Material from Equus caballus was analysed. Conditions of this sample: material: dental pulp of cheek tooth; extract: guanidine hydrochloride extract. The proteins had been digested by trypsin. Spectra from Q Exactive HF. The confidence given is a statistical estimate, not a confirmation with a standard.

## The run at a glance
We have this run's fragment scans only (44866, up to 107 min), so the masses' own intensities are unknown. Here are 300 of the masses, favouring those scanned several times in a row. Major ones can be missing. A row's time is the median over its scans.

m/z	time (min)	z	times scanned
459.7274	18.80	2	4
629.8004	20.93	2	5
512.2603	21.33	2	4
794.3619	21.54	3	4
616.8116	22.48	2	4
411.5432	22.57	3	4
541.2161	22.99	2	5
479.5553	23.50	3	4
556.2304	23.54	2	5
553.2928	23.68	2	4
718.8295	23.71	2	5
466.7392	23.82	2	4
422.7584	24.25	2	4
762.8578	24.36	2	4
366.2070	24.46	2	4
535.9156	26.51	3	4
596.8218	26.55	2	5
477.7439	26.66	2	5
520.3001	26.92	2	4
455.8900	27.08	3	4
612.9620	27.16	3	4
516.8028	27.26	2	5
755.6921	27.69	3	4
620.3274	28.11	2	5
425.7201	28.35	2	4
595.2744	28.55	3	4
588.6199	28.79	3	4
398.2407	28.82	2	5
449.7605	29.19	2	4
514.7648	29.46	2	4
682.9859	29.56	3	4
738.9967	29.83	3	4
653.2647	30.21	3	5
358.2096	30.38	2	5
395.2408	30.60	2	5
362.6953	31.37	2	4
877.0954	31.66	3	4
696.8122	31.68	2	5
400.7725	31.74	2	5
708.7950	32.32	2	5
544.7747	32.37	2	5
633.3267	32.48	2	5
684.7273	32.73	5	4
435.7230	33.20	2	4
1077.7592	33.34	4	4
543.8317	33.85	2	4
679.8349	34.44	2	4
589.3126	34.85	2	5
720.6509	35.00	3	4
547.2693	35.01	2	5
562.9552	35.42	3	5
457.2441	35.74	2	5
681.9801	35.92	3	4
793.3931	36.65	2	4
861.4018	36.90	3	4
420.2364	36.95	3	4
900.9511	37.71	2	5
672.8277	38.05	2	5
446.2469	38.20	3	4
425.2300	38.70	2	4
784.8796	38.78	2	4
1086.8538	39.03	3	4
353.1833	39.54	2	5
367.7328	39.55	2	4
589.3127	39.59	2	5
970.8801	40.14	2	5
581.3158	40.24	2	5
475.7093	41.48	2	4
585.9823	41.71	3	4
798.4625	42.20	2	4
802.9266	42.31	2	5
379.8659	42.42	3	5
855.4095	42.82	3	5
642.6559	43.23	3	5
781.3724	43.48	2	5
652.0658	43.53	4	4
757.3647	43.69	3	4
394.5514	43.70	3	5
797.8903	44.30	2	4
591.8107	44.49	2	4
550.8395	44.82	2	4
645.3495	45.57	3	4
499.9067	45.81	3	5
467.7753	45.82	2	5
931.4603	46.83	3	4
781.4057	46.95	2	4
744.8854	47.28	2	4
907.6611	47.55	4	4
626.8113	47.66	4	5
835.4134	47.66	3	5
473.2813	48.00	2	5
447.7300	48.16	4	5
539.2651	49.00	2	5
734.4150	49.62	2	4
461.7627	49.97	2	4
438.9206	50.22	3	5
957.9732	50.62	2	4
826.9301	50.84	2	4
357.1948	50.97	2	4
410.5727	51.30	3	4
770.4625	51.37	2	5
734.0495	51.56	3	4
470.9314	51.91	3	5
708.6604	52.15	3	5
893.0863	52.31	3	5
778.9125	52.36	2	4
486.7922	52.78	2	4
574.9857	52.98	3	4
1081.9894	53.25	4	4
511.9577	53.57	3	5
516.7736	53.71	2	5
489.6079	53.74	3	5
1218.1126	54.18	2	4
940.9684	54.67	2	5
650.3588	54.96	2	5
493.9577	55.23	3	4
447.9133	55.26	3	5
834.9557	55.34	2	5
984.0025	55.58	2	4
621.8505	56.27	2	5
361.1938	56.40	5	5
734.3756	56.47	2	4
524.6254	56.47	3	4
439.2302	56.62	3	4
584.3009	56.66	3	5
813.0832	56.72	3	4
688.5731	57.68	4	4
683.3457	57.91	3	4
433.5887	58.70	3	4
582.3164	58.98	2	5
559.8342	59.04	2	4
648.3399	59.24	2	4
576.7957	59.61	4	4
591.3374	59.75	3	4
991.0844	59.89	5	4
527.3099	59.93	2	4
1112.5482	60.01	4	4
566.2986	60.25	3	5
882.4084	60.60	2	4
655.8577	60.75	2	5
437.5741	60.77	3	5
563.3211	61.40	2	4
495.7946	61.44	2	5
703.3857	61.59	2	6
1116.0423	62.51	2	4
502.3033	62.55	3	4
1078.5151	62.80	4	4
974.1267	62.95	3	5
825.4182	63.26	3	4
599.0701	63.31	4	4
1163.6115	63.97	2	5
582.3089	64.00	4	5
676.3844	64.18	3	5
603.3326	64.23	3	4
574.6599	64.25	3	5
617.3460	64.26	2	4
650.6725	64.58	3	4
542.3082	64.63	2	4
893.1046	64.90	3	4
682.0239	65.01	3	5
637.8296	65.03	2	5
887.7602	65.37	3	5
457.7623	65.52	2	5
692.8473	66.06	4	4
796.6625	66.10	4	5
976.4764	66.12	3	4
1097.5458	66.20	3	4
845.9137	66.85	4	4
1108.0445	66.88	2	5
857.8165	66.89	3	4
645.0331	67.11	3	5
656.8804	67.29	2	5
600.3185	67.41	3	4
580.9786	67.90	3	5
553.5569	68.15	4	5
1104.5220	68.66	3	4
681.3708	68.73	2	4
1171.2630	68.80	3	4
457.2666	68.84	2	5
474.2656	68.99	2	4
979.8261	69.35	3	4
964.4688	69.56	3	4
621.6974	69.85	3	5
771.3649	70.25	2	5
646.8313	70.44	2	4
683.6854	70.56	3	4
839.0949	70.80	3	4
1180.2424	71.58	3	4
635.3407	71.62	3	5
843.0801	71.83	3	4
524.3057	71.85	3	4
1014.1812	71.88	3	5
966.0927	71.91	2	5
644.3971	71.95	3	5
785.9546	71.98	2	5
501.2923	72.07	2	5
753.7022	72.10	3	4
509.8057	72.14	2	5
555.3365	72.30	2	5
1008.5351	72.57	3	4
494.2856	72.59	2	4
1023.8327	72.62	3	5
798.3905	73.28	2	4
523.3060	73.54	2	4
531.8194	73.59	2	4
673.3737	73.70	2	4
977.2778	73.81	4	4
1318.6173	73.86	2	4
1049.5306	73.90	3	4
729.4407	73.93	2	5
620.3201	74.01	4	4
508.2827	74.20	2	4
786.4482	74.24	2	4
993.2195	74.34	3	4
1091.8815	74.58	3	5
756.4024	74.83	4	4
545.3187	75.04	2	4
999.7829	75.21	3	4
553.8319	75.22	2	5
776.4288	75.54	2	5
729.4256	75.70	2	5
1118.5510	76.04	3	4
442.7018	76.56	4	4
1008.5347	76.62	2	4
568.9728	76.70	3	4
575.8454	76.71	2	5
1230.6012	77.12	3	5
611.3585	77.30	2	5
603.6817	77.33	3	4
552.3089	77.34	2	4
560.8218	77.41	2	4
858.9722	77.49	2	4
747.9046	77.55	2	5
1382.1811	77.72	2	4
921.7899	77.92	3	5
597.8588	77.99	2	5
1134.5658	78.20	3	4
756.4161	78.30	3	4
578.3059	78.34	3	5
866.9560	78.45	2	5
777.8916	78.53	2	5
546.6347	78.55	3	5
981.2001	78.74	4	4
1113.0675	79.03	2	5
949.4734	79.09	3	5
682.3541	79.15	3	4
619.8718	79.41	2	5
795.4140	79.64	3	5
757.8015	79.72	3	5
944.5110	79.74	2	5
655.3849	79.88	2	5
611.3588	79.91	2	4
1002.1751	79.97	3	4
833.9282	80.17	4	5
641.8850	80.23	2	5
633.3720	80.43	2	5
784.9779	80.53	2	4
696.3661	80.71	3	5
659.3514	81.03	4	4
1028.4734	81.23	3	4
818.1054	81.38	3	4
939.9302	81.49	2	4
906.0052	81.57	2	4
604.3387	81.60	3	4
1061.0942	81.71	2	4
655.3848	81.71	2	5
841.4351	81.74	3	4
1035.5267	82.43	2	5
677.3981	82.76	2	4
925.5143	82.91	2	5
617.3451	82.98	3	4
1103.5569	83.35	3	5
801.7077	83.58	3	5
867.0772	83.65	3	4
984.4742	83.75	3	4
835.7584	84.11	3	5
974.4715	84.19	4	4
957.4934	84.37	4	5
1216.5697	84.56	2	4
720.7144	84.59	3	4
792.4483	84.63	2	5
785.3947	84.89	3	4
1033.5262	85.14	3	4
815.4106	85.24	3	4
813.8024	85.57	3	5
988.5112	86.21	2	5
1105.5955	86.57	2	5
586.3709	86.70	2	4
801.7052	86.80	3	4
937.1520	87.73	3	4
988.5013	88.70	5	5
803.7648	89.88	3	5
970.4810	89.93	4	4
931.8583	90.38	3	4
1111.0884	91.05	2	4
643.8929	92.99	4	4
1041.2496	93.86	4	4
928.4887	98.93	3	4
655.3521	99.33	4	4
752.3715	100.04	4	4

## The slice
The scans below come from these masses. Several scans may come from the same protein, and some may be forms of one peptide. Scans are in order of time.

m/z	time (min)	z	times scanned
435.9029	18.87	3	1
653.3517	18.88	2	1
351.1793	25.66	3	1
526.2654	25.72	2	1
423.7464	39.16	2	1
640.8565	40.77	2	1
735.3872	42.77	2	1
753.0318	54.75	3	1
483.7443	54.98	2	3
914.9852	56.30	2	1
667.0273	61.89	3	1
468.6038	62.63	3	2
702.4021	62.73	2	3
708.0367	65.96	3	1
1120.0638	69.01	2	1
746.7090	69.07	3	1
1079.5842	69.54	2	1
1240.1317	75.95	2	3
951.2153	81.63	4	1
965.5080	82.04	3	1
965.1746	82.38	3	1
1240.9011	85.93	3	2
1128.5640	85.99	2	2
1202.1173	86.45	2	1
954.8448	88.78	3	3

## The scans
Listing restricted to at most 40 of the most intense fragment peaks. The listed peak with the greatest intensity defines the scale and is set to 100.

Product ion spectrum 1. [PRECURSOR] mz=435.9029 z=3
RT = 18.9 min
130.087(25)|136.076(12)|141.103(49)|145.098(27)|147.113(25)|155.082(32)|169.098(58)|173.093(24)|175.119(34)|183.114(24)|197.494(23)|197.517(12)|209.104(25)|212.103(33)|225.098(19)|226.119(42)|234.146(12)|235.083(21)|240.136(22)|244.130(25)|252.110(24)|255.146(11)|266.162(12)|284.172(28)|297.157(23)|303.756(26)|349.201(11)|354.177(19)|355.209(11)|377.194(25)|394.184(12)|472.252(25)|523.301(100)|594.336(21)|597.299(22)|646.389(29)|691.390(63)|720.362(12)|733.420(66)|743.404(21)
Top hit: GATAAATAPAPAAHK
Match probability: 90%
Source protein: H1.10 linker histone (H1-10, A0A9L0RBP9)
Fragment assignments: {"523.301": "y5", "691.390": "y7", "226.119": "int ATA-H2O", "212.103": "b3-H2O", "284.172": "y2", "244.130": "int ATA", "147.113": "y1", "377.194": "int PAAH", "130.087": "y1-NH3", "597.299": "b8-H2O", "240.136": "int APA", "594.336": "y6", "354.177": "b5-H2O", "266.162": "y2-H2O", "355.209": "y3"}

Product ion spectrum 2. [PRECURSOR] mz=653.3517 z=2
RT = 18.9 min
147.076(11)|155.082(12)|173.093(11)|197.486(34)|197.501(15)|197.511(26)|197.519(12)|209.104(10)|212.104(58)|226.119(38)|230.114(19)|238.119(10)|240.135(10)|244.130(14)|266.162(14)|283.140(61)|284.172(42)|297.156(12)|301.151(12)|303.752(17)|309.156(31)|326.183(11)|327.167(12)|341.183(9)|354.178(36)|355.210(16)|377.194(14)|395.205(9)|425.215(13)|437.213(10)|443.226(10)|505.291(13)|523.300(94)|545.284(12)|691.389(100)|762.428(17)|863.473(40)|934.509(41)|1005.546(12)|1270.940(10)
The same neutral mass as scan 1, at another charge and at about the same time. The peaks in common include that scan's y2, y3, y5 and y7.
Top hit: GATAAATAPAPAAHK
Match probability: 99%
Source protein: H1.10 linker histone (H1-10, A0A9L0RBP9)
Fragment assignments: {"691.389": "y7", "523.300": "y5", "283.140": "b4-H2O", "212.104": "b3-H2O", "284.172": "y2", "934.509": "y10", "863.473": "y9", "226.119": "int ATA-H2O", "354.178": "b5-H2O", "230.114": "b3", "762.428": "y8", "355.210": "y3", "266.162": "y2-H2O", "244.130": "int ATA", "377.194": "int PAAH", "425.215": "b6-H2O", "301.151": "b4", "1005.546": "y11", "155.082": "int AT-H2O", "545.284": "int PAPAAH", "173.093": "int AT", "443.226": "b6", "240.135": "int APA", "209.104": "int AH", "341.183": "int ATAP"}

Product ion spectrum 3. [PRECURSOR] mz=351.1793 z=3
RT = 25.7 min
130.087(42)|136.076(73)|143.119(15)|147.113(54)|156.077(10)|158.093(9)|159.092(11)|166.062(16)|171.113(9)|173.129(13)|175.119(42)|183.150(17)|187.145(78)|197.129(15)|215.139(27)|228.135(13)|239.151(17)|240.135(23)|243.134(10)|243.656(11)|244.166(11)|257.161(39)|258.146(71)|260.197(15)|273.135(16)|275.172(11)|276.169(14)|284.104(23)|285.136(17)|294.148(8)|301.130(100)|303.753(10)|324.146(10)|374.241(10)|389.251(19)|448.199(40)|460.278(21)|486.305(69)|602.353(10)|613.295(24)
Top hit: YHFETVQK
Match probability: 99%
Source protein: Copine-1 (CPNE1, A0A9L0T4L5)
Fragment assignments: {"301.130": "b2", "136.076": "imm. Y", "258.146": "y2-NH3", "147.113": "y1", "130.087": "y1-NH3", "448.199": "b3", "257.161": "y2-H2O", "285.136": "int HF", "273.135": "a2", "228.135": "int VQ", "275.172": "y2", "374.241": "y3"}

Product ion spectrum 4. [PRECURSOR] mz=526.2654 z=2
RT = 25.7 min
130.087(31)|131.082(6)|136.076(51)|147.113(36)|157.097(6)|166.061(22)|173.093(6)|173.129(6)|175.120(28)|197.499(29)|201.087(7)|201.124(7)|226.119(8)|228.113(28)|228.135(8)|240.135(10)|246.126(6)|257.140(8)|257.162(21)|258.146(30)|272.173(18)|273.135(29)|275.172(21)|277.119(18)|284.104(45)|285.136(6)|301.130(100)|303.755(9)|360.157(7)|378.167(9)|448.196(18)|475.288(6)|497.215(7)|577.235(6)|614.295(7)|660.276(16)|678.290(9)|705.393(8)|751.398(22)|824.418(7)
Same neutral mass as scan 3, in a different charge state and at about the same time. Shared peaks include that scan's b2, b3, y1 and y2.
Top hit: YHFETVQK
Match probability: 99%
Source protein: Copine-1 (CPNE1, A0A9L0T4L5)
Fragment assignments: {"301.130": "b2", "136.076": "imm. Y", "147.113": "y1", "130.087": "y1-NH3", "258.146": "y2-NH3", "273.135": "a2", "751.398": "y6", "257.162": "y2-H2O", "275.172": "y2", "277.119": "int FE", "448.196": "b3", "660.276": "b5-H2O", "678.290": "b5", "378.167": "int FET", "257.140": "int HF-CO", "228.135": "int VQ", "360.157": "int FET-H2O", "201.124": "int TV", "285.136": "int HF", "173.129": "int TV-CO", "475.288": "y4", "577.235": "b4"}

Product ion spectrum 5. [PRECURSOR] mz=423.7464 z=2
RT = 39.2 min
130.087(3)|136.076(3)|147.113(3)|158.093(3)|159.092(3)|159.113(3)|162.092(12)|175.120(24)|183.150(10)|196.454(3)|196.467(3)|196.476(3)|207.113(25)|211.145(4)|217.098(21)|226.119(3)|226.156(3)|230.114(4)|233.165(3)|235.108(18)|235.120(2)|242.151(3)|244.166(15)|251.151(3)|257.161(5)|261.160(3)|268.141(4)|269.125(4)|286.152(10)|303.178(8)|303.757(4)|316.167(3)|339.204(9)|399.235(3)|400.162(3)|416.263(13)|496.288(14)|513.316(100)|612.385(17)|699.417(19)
Top hit: FSVPLQR
Match probability: 99%
Source protein: Copine-1 (CPNE1, A0A9L0T4L5)
Fragment assignments: {"513.316": "y4", "207.113": "a2", "175.120": "y1", "217.098": "b2-H2O", "699.417": "y6", "235.108": "b2", "612.385": "y5", "496.288": "y4-NH3", "416.263": "y3", "183.150": "int PL-CO", "286.152": "y2-NH3", "339.204": "int PLQ", "303.178": "y2", "257.161": "y4(2+)", "211.145": "int PL", "158.093": "y1-NH3", "242.151": "int LQ", "399.235": "y3-NH3", "316.167": "b3-H2O"}

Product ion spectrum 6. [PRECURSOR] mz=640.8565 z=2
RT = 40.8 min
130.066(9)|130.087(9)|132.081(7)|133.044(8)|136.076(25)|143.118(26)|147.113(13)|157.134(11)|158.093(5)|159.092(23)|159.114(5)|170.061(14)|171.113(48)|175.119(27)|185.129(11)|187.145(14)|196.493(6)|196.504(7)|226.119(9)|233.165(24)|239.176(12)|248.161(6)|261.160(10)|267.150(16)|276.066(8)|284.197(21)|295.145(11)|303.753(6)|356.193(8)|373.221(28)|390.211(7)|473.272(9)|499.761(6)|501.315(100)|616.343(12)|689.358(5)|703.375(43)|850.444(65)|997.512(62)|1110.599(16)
Top hit: VAIFFSDKPTR
Match probability: 99%
Source protein: Collagen alpha-3(VI) chain (COL6A3, A0A5F5PTP6)
Fragment assignments: {"501.315": "y4", "850.444": "y7", "997.512": "y8", "171.113": "b2", "703.375": "y6", "373.221": "y3", "175.119": "y1", "143.118": "a2", "233.165": "int IF-CO", "284.197": "b3", "1110.599": "y9", "267.150": "int FF-CO", "616.343": "y5", "295.145": "int FF", "185.129": "int AI", "157.134": "int AI-CO", "261.160": "int IF", "356.193": "y3-NH3", "158.093": "y1-NH3"}

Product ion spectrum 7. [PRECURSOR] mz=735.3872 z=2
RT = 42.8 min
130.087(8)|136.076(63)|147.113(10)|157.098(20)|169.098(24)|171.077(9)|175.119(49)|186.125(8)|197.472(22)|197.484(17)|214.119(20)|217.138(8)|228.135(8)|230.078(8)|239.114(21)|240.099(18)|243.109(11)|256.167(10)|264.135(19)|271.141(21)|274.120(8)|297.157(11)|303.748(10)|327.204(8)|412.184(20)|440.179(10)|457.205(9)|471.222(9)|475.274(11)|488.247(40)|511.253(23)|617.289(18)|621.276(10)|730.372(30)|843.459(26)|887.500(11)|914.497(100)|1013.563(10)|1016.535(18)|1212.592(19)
Top hit: VGADNVAIIEPSER
Match probability: 99%
Source protein: Sulfide:quinone oxidoreductase, mitochondrial (SQOR, F6Y205)
Fragment assignments: {"914.497": "y8", "175.119": "y1", "488.247": "y4", "730.372": "y6", "843.459": "y7", "214.119": "int NV", "157.098": "b2", "617.289": "y5", "440.179": "b5-NH3", "1013.563": "y9", "457.205": "b5", "471.222": "y4-NH3", "230.078": "int DN", "186.125": "int NV-CO", "228.135": "b3"}

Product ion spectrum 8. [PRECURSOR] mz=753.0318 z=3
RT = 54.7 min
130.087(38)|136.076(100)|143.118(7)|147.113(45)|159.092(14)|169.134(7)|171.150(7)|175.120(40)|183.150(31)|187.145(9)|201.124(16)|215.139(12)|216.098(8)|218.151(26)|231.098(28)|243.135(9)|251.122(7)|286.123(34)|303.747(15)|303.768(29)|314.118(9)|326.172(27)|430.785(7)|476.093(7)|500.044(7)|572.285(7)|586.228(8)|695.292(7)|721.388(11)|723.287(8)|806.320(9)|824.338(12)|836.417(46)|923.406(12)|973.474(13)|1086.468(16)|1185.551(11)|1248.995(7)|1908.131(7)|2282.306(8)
Top hit: C[Pyro-carbamidomethyl]GISQGHTVYVVHDGFEGLAK
Match probability: 70%
Source protein: ATP-dependent 6-phosphofructokinase (PFKL, A0A9L0S0F5), if the peptide is right
Fragment assignments: {"136.076": "imm. Y", "836.417": "y8", "147.113": "y1", "130.087": "y1-NH3", "286.123": "a3", "218.151": "y2", "1086.468": "b10", "201.124": "y2-NH3", "973.474": "y9", "923.406": "b9", "824.338": "b8", "721.388": "y7", "806.320": "b8-H2O", "314.118": "b3", "586.228": "b6", "723.287": "b7", "216.098": "int SQ", "695.292": "a7"}

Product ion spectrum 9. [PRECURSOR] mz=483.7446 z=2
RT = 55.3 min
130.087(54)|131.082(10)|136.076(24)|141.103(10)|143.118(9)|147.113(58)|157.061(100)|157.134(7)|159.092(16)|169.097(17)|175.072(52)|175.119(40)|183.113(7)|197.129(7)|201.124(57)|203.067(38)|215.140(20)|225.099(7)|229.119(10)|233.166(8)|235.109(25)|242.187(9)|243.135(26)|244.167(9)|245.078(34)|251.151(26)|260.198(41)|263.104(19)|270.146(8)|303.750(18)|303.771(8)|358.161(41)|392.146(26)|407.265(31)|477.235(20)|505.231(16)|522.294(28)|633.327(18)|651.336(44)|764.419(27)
Top hit: SDLEDFLK
Match probability: 99%
Source protein: Collagen alpha-3(VI) chain (COL6A3, A0A5F5PTP6)
Fragment assignments: {"147.113": "y1", "130.087": "y1-NH3", "175.072": "a2", "651.336": "y5", "260.198": "y2", "358.161": "int DLE", "203.067": "b2", "407.265": "y3", "522.294": "y4", "764.419": "y6", "392.146": "int EDF", "633.327": "y5-H2O", "505.231": "int LEDF", "242.187": "y2-H2O"}

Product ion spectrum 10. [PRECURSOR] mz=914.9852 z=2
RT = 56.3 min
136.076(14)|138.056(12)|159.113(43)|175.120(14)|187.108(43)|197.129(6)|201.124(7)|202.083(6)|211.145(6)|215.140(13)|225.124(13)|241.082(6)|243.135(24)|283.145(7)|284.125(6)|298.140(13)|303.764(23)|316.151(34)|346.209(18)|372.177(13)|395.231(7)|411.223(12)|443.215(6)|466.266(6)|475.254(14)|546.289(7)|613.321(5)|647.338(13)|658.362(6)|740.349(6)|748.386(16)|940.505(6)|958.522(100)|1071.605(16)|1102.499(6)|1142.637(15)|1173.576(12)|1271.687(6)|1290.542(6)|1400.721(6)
Top hit: SVELEEALPLTTAEGAAK
Match probability: 99%
Source protein: H1.10 linker histone (H1-10, A0A9L0RBP9)
Fragment assignments: {"958.522": "y10", "159.113": "a2", "187.108": "b2", "316.151": "b3", "243.135": "int EL", "346.209": "y4", "748.386": "y8", "1071.605": "y11", "1142.637": "y12", "475.254": "y5", "647.338": "y7", "215.140": "int LT", "298.140": "b3-H2O", "225.124": "int EL-H2O", "372.177": "int ELE", "411.223": "b4-H2O", "546.289": "y6", "201.124": "y2-NH3", "211.145": "int LP", "197.129": "int LT-H2O", "740.349": "b7-H2O", "1271.687": "y13", "1400.721": "y14", "940.505": "y10-H2O", "443.215": "int LEEA", "613.321": "int PLTTAE"}

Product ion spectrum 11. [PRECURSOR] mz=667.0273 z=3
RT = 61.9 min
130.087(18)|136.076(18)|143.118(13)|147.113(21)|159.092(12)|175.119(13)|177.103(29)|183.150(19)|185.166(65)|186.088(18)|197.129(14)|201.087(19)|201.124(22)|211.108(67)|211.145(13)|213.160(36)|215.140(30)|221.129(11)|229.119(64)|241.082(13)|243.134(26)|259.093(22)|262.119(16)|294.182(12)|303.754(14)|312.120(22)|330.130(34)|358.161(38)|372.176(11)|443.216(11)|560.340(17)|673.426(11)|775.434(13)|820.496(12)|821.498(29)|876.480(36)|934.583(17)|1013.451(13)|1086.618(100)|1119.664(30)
Top hit: [Acetyl]-SVELEEALPLTTAEGAAKK
Match probability: 90%
Source protein: H1.10 linker histone (H1-10, A0A9L0RBP9)
Fragment assignments: {"1086.618": "y11", "211.108": "b2-H2O", "229.119": "b2", "358.161": "b3", "876.480": "y9", "330.130": "int EEA", "201.124": "a2", "312.120": "int EEA-H2O", "147.113": "y1", "130.087": "y1-NH3", "775.434": "y8", "372.176": "int ELE", "443.216": "int LEEA"}

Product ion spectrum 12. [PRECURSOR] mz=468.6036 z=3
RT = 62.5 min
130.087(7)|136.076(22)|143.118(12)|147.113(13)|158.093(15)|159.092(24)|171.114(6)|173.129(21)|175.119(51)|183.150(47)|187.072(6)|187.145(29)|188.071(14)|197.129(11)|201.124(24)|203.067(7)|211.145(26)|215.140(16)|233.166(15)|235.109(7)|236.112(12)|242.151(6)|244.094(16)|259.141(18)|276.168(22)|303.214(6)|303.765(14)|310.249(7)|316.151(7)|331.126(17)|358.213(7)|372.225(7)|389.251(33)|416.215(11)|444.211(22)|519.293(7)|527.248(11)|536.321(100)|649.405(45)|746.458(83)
Top hit: LSDAGITPLFLTR
Match probability: 99%
Source protein: Collagen alpha-3(VI) chain (COL6A3, A0A5F5PTP6)
Fragment assignments: {"536.321": "y4", "746.458": "y6", "175.119": "y1", "183.150": "int PL-CO", "649.405": "y5", "389.251": "y3", "187.145": "int IT-CO", "211.145": "int PL", "201.124": "b2", "444.211": "b5", "276.168": "y2", "173.129": "a2", "259.141": "y2-NH3", "331.126": "int SDAG", "215.140": "int IT", "244.094": "int DAG", "158.093": "y1-NH3", "143.118": "int GI-CO", "197.129": "int IT-H2O", "416.215": "a5", "358.213": "int PLF", "203.067": "int SD", "372.225": "y3-NH3", "519.293": "y4-NH3", "316.151": "b3", "171.114": "int GI", "187.072": "int DA", "242.151": "int AGI"}

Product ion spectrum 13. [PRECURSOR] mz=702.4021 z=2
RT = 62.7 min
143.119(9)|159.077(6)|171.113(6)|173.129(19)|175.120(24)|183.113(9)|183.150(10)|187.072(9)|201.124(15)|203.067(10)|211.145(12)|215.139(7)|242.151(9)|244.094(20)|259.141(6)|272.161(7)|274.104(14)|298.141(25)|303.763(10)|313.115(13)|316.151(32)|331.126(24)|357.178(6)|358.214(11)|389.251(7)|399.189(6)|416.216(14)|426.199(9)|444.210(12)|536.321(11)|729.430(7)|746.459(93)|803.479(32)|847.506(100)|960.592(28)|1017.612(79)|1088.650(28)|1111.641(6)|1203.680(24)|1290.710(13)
Same neutral mass as scan 12, at another charge and at about the same time. Shared peaks include that scan's b2, b3, b5, y1, y3, y4 and y6.
Top hit: LSDAGITPLFLTR
Match probability: 99%
Source protein: Collagen alpha-3(VI) chain (COL6A3, A0A5F5PTP6)
Fragment assignments: {"847.506": "y7", "746.459": "y6", "1017.612": "y9", "316.151": "b3", "1088.650": "y10", "960.592": "y8", "298.141": "b3-H2O", "331.126": "int SDAG", "175.120": "y1", "1203.680": "y11", "244.094": "int DAG", "173.129": "a2", "201.124": "b2", "416.216": "a5", "274.104": "int SDA", "1290.710": "y12", "211.145": "int PL", "444.210": "b5", "536.321": "y4", "358.214": "int PLF", "183.150": "int PL-CO", "203.067": "int SD", "183.113": "b2-H2O", "242.151": "int AGI", "143.119": "int GI-CO", "187.072": "int DA", "426.199": "b5-H2O", "272.161": "int GIT", "389.251": "y3", "729.430": "y6-NH3", "215.139": "int IT", "259.141": "y2-NH3", "171.113": "int GI", "357.178": "int DAGI", "159.077": "int DA-CO"}

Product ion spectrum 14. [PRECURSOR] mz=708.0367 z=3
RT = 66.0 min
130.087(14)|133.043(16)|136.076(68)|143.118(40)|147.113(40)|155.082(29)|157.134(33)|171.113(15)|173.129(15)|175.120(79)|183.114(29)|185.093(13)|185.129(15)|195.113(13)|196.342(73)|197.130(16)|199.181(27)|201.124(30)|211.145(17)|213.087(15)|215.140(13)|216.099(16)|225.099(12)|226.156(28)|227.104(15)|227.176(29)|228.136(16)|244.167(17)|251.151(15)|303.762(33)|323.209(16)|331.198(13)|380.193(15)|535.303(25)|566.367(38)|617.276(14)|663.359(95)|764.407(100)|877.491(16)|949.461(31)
Top hit: GITNLC[Carbamidomethyl]VIGGDGSLTGANVFR at M+1
Match probability: 90%
Source protein: ATP-dependent 6-phosphofructokinase (PFKL, A0A9L0S0F5)
Fragment assignments: {"764.407": "y7", "663.359": "y6", "175.120": "y1", "143.118": "a2", "535.303": "y4", "244.167": "a3", "228.136": "int IGG", "877.491": "y8", "133.043": "imm. C(cam)", "171.113": "b2"}

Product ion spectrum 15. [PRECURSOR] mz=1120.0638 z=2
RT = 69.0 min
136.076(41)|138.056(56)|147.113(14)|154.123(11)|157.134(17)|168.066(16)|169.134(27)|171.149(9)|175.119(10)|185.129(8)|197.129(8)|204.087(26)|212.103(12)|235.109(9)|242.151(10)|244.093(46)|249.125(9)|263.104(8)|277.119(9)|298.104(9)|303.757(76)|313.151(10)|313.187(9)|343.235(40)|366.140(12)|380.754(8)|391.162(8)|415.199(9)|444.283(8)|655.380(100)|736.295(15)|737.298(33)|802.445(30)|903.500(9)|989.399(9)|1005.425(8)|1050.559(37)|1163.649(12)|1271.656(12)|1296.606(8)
Top hit: ALQDFEEGNAIFTFPNTPVK at M+1
Match probability: 95%
Source protein: Sulfide:quinone oxidoreductase, mitochondrial (SQOR, F6Y205)
Fragment assignments: {"655.380": "y6", "343.235": "y3", "1050.559": "y9", "802.445": "y7", "157.134": "a2", "147.113": "y1", "1163.649": "y10", "313.151": "int PNT", "313.187": "b3", "903.500": "y8", "391.162": "int QDF", "185.129": "b2", "444.283": "y4"}

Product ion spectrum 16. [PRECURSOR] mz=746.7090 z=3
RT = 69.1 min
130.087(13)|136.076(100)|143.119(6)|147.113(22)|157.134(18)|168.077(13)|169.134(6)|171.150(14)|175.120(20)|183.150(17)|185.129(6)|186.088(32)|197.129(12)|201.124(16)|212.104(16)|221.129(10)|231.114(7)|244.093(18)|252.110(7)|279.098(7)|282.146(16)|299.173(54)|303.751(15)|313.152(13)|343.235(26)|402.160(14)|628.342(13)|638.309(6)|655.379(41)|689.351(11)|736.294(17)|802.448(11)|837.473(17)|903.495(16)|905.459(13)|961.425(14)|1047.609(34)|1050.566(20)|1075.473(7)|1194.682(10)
Top hit: ALQDFEEGNAIFTFPNTPVK
Match probability: 90%
Source protein: Sulfide:quinone oxidoreductase, mitochondrial (SQOR, F6Y205)
Fragment assignments: {"655.379": "y6", "343.235": "y3", "147.113": "y1", "1050.566": "y9", "157.134": "a2", "903.495": "y8", "313.152": "int PNT", "130.087": "y1-NH3", "802.448": "y7", "1075.473": "b10", "185.129": "b2"}
Likely co-fragmented peptide: QGIFPITYVDVIK (2+), giving b2 186.088, b3 299.173, y7 837.473, y9 1047.609, y10 1194.682

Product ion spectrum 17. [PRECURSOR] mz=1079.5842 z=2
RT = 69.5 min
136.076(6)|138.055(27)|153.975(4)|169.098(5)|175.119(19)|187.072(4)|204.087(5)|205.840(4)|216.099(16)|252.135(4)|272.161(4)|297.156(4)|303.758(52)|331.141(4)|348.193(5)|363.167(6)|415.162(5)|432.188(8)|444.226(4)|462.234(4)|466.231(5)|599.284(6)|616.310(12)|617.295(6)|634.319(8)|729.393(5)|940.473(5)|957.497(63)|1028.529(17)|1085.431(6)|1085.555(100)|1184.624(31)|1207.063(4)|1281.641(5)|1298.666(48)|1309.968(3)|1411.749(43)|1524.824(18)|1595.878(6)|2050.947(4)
Top hit: TNFSLAILNVGAPAAGMNAAVR
Match probability: 99%
Source protein: ATP-dependent 6-phosphofructokinase (PFKL, A0A9L0S0F5)
Fragment assignments: {"1085.555": "y12", "957.497": "y10", "1298.666": "y14", "1411.749": "y15", "1184.624": "y13", "175.119": "y1", "1524.824": "y16", "1028.529": "y11", "216.099": "b2", "616.310": "b6-H2O", "634.319": "b6", "432.188": "b4-H2O", "617.295": "b6-NH3", "363.167": "b3", "1595.878": "y17", "729.393": "b7-H2O", "1281.641": "y14-NH3", "169.098": "int AP", "348.193": "int FSL", "940.473": "y10-NH3", "272.161": "int SLA", "297.156": "int GAPA", "462.234": "int NFSL"}

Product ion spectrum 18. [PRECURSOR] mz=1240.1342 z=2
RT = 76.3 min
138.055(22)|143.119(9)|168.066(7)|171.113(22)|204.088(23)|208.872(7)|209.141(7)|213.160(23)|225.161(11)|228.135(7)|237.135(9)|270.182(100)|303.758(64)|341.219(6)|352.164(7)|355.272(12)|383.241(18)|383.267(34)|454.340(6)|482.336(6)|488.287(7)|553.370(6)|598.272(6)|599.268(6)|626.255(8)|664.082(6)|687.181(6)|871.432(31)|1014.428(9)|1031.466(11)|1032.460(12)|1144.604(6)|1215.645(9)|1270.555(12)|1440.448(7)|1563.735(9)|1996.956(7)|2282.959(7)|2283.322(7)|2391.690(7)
Top hit: no reliable match

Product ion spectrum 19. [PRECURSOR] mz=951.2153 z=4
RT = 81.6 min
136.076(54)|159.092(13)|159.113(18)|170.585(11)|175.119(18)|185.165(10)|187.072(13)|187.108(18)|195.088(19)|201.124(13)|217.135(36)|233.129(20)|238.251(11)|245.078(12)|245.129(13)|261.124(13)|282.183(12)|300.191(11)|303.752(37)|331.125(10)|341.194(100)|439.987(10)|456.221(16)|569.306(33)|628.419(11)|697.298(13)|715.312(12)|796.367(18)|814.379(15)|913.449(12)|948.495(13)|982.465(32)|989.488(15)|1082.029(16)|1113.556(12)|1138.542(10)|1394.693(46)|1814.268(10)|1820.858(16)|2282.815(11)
Top hit: VSN[Deamidated]GAGPMVVSLVADENPFAQGALRSEDC[Carbamidomethyl]FILDHGK
Match probability: 80%
Source protein: Gelsolin (GSN, Q28372), if the peptide is right
Fragment assignments: {"341.194": "y3", "217.135": "int PF-CO", "569.306": "y5", "982.465": "b11-H2O", "195.088": "int HG", "796.367": "b9-H2O", "187.108": "b2", "159.113": "a2", "456.221": "y4", "989.488": "y8", "814.379": "b9", "245.129": "int PF", "187.072": "int AD", "201.124": "int SL", "697.298": "b8-H2O", "715.312": "b8", "913.449": "b10", "282.183": "int VSL-H2O", "1113.556": "b12", "245.078": "int DE", "300.191": "int VSL", "331.125": "int SN[Deamidated]GA"}

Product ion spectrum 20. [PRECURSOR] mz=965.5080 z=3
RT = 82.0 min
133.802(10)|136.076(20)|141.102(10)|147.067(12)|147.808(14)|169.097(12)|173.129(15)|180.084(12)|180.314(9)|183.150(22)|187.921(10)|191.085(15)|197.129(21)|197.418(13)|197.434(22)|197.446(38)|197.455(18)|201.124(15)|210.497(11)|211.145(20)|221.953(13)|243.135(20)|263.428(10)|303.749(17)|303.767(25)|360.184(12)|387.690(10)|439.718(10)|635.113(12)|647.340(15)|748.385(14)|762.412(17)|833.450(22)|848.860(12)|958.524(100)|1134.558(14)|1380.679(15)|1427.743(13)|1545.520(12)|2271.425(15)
Top hit: APPATNPLATMSVELEEALPLTTAEGAAK at M+1
Match probability: 90%
Source protein: H1.10 linker histone (H1-10, A0A9L0RBP9)
Fragment assignments: {"958.524": "y10", "833.450": "b9", "762.412": "b8", "201.124": "y2-NH3", "647.340": "y7", "1380.679": "b14", "748.385": "y8", "1134.558": "b12-H2O", "169.097": "b2", "141.102": "a2"}

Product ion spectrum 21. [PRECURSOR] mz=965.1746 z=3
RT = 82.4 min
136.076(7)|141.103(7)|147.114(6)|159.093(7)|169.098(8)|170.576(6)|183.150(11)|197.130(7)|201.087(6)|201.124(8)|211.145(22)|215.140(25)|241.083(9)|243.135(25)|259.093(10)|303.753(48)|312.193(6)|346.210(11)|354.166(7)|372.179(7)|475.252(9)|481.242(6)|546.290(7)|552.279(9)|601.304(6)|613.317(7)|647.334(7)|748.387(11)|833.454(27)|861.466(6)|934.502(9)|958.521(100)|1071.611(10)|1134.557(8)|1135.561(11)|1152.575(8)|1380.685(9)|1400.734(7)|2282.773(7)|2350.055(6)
Relative to scan 10, the neutral mass is about 1064.55 Da heavier. Shared peaks include that scan's y4, y5, y6, y7, y8, y10, y11 and y14. Moved by the same mass: that scan's b3 to 1380.685 (b14 here).
Top hit: APPATNPLATMSVELEEALPLTTAEGAAK
Match probability: 99%
Source protein: H1.10 linker histone (H1-10, A0A9L0RBP9)
Fragment assignments: {"958.521": "y10", "833.454": "b9", "243.135": "int EL", "215.140": "int LT", "211.145": "int PL", "346.210": "y4", "183.150": "int PL-CO", "1135.561": "b12-H2O+i", "748.387": "y8", "259.093": "int EE", "1071.611": "y11", "475.252": "y5", "1380.685": "b14", "934.502": "b10", "552.279": "b6", "241.083": "int EE-H2O", "201.124": "y2-NH3", "1134.557": "b12-H2O", "169.098": "b2", "1152.575": "b12", "1400.734": "y14", "372.179": "int ELE", "546.290": "y6", "647.334": "y7", "354.166": "int ELE-H2O", "197.130": "int LT-H2O", "141.103": "a2", "613.317": "int PLTTAE", "201.087": "int EA", "312.193": "int PLT", "861.466": "y9", "481.242": "int PPATN", "601.304": "int PLATMS", "147.114": "y1"}

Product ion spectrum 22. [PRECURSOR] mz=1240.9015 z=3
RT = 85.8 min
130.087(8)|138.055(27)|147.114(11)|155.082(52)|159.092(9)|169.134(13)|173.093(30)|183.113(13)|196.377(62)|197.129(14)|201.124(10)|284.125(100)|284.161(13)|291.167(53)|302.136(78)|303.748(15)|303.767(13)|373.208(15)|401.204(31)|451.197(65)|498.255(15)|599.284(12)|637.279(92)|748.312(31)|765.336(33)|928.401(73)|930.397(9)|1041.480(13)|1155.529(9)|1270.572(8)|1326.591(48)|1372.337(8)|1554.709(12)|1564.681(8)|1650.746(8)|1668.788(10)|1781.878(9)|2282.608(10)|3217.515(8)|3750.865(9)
Top hit: ATEVPVSWESFNNGDC[Carbamidomethyl]FILDLGNNIYQWC[Carbamidomethyl]GSK
Match probability: 90%
Source protein: Gelsolin (GSN, Q28372)
Fragment assignments: {"284.125": "b3-H2O", "637.279": "y5", "302.136": "b3", "928.401": "y7", "451.197": "y4", "291.167": "y3", "155.082": "b2-H2O", "1326.591": "y11", "765.336": "y6", "401.204": "b4", "748.312": "y6-NH3", "173.093": "b2", "498.255": "b5", "373.208": "a4", "197.129": "int VP", "169.134": "int VP-CO", "284.161": "int PVS", "1041.480": "y8", "1554.709": "y13", "599.284": "int PVSWE", "147.114": "y1", "159.092": "imm. W", "1155.529": "y9", "1650.746": "y14-NH3", "130.087": "y1-NH3"}

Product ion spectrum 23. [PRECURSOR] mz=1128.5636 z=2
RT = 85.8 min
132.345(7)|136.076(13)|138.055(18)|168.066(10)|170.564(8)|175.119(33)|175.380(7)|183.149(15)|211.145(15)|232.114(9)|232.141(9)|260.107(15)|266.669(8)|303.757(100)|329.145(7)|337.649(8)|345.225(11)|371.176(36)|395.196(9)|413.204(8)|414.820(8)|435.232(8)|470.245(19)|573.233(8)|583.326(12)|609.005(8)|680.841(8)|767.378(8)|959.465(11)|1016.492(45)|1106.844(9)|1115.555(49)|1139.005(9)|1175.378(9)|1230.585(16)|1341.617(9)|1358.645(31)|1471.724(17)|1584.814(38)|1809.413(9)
Top hit: SDPLC[Carbamidomethyl]VLLQDVGGGNWAELGR
Match probability: 99%
Source protein: Copine-1 (CPNE1, A0A9L0T4L5)
Fragment assignments: {"1115.555": "y11", "1016.492": "y10", "1584.814": "y15", "371.176": "int PLC[Carbamidomethyl]", "175.119": "y1", "1358.645": "y13", "470.245": "int PLC[Carbamidomethyl]V", "1471.724": "y14", "1230.585": "y12", "183.149": "int PL-CO", "211.145": "int PL", "260.107": "int C[Carbamidomethyl]V", "583.326": "int PLC[Carbamidomethyl]VL", "959.465": "y9", "345.225": "y3", "232.141": "y2", "1341.617": "y13-NH3", "395.196": "b4-H2O", "767.378": "b7-H2O", "573.233": "b5", "413.204": "b4", "329.145": "int DVGG"}

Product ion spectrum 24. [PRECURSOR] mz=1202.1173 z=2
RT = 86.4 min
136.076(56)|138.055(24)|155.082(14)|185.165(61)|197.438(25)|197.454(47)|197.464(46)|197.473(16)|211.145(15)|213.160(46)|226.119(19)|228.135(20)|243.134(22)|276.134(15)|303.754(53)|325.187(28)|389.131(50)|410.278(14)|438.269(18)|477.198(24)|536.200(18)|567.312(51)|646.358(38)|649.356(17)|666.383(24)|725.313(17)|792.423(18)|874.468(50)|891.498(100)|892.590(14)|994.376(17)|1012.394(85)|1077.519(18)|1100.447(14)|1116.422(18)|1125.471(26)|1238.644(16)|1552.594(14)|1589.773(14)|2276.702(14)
Top hit: GPAPLNLEVPSYEFTGDDLVIVG at M+1
Match probability: 60%
Source protein: Cytochrome b-c1 complex subunit Rieske, mitochondrial (UQCRFS1, F6QGE9), if the peptide is right
Fragment assignments: {"891.498": "b9", "136.076": "imm. Y", "567.312": "int PLNLE", "874.468": "b9-NH3", "389.131": "int TGDD", "646.358": "b7-NH3", "325.187": "int PLN", "666.383": "int PLNLEV", "477.198": "int PSYE", "226.119": "b3", "792.423": "b8", "438.269": "int PLNL", "725.313": "int PSYEFT", "1238.644": "b12", "155.082": "b2"}

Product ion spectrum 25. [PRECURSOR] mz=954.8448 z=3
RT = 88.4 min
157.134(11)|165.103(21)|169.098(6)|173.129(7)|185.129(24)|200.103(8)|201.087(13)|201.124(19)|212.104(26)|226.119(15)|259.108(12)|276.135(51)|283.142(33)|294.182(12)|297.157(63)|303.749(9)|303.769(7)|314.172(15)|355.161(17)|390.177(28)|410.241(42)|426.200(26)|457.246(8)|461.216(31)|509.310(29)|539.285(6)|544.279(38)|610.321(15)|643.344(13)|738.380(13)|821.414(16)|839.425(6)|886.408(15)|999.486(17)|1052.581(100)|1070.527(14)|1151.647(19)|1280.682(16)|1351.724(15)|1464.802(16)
Top hit: FQNAPQEALAQTVLAEVPAQLVSYFK
Match probability: 99%
Source protein: Copine-1 (CPNE1, A0A9L0T4L5)
Fragment assignments: {"1052.581": "y9", "297.157": "int APQ", "276.135": "b2", "410.241": "int PAQL", "544.279": "y4", "283.142": "int NAP", "461.216": "b4", "509.310": "int PAQLV", "390.177": "b3", "426.200": "int APQE", "185.129": "int AL", "201.124": "int TV", "1151.647": "y10", "999.486": "b9", "355.161": "int PQE", "1464.802": "y13", "1280.682": "y11", "610.321": "int PQEALA", "886.408": "b8", "314.172": "int EAL", "1351.724": "y12", "226.119": "int PQ", "1070.527": "b10", "643.344": "y5", "201.087": "int EA", "294.182": "y2", "259.108": "b2-NH3", "157.134": "int AL-CO", "200.103": "int AQ", "457.246": "y3", "173.129": "int TV-CO", "539.285": "int PQEAL", "169.098": "int AP"}

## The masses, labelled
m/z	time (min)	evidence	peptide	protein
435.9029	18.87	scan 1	GATAAATAPAPAAHK	H1-10
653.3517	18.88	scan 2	GATAAATAPAPAAHK	H1-10
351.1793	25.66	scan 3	YHFETVQK	CPNE1
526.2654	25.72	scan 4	YHFETVQK	CPNE1
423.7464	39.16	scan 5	FSVPLQR	CPNE1
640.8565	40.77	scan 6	VAIFFSDKPTR	COL6A3
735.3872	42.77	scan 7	VGADNVAIIEPSER	SQOR
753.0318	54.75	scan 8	C[Pyro-carbamidomethyl]GISQGHTVYVVHDGFEGLAK (uncertain)	PFKL, if the peptide is right
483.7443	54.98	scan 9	SDLEDFLK	COL6A3
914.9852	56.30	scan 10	SVELEEALPLTTAEGAAK	H1-10
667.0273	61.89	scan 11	[Acetyl]-SVELEEALPLTTAEGAAKK	H1-10
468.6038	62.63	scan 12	LSDAGITPLFLTR	COL6A3
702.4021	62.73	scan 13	LSDAGITPLFLTR	COL6A3
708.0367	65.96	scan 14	GITNLC[Carbamidomethyl]VIGGDGSLTGANVFR at M+1	PFKL
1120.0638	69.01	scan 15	ALQDFEEGNAIFTFPNTPVK at M+1	SQOR
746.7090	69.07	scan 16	ALQDFEEGNAIFTFPNTPVK	SQOR
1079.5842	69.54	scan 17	TNFSLAILNVGAPAAGMNAAVR	PFKL
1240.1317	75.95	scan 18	no label	-
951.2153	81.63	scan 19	VSN[Deamidated]GAGPMVVSLVADENPFAQGALRSEDC[Carbamidomethyl]FILDHGK (uncertain)	GSN, if the peptide is right
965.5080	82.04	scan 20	APPATNPLATMSVELEEALPLTTAEGAAK at M+1	H1-10
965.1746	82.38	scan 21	APPATNPLATMSVELEEALPLTTAEGAAK	H1-10
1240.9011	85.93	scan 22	ATEVPVSWESFNNGDC[Carbamidomethyl]FILDLGNNIYQWC[Carbamidomethyl]GSK	GSN
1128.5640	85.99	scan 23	SDPLC[Carbamidomethyl]VLLQDVGGGNWAELGR	CPNE1
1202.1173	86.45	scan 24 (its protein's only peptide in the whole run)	GPAPLNLEVPSYEFTGDDLVIVG at M+1 (uncertain)	UQCRFS1, if the peptide is right (rests on one peptide)
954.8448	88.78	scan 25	FQNAPQEALAQTVLAEVPAQLVSYFK	CPNE1

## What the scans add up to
- Scans 1, 2, 10, 11, 20 and 21: 4 peptides of H1.10 linker histone (H1-10, A0A9L0RBP9). These scans cover residues 191-220 and 328-342 of its 398 residues.
- Scans 3, 4, 5, 23 and 25: 4 peptides of Copine-1 (CPNE1, A0A9L0T4L5). These scans cover residues 60-80, 100-107, 226-232 and 523-548 of its 571 residues.
- Scans 6, 9, 12 and 13: 3 peptides of Collagen alpha-3(VI) chain (COL6A3, A0A5F5PTP6). These scans cover residues 2617-2627, 2639-2651 and 2678-2685 of its 3273 residues.
- Scans 7, 15 and 16: 2 peptides of Sulfide:quinone oxidoreductase, mitochondrial (SQOR, F6Y205). These scans cover residues 66-79 and 181-200 of its 450 residues.
- Scans 14 and 17: 2 peptides of ATP-dependent 6-phosphofructokinase (PFKL, A0A9L0S0F5). These scans cover residues 109-129 and 397-418 of its 779 residues. Scan 8 may belong here too.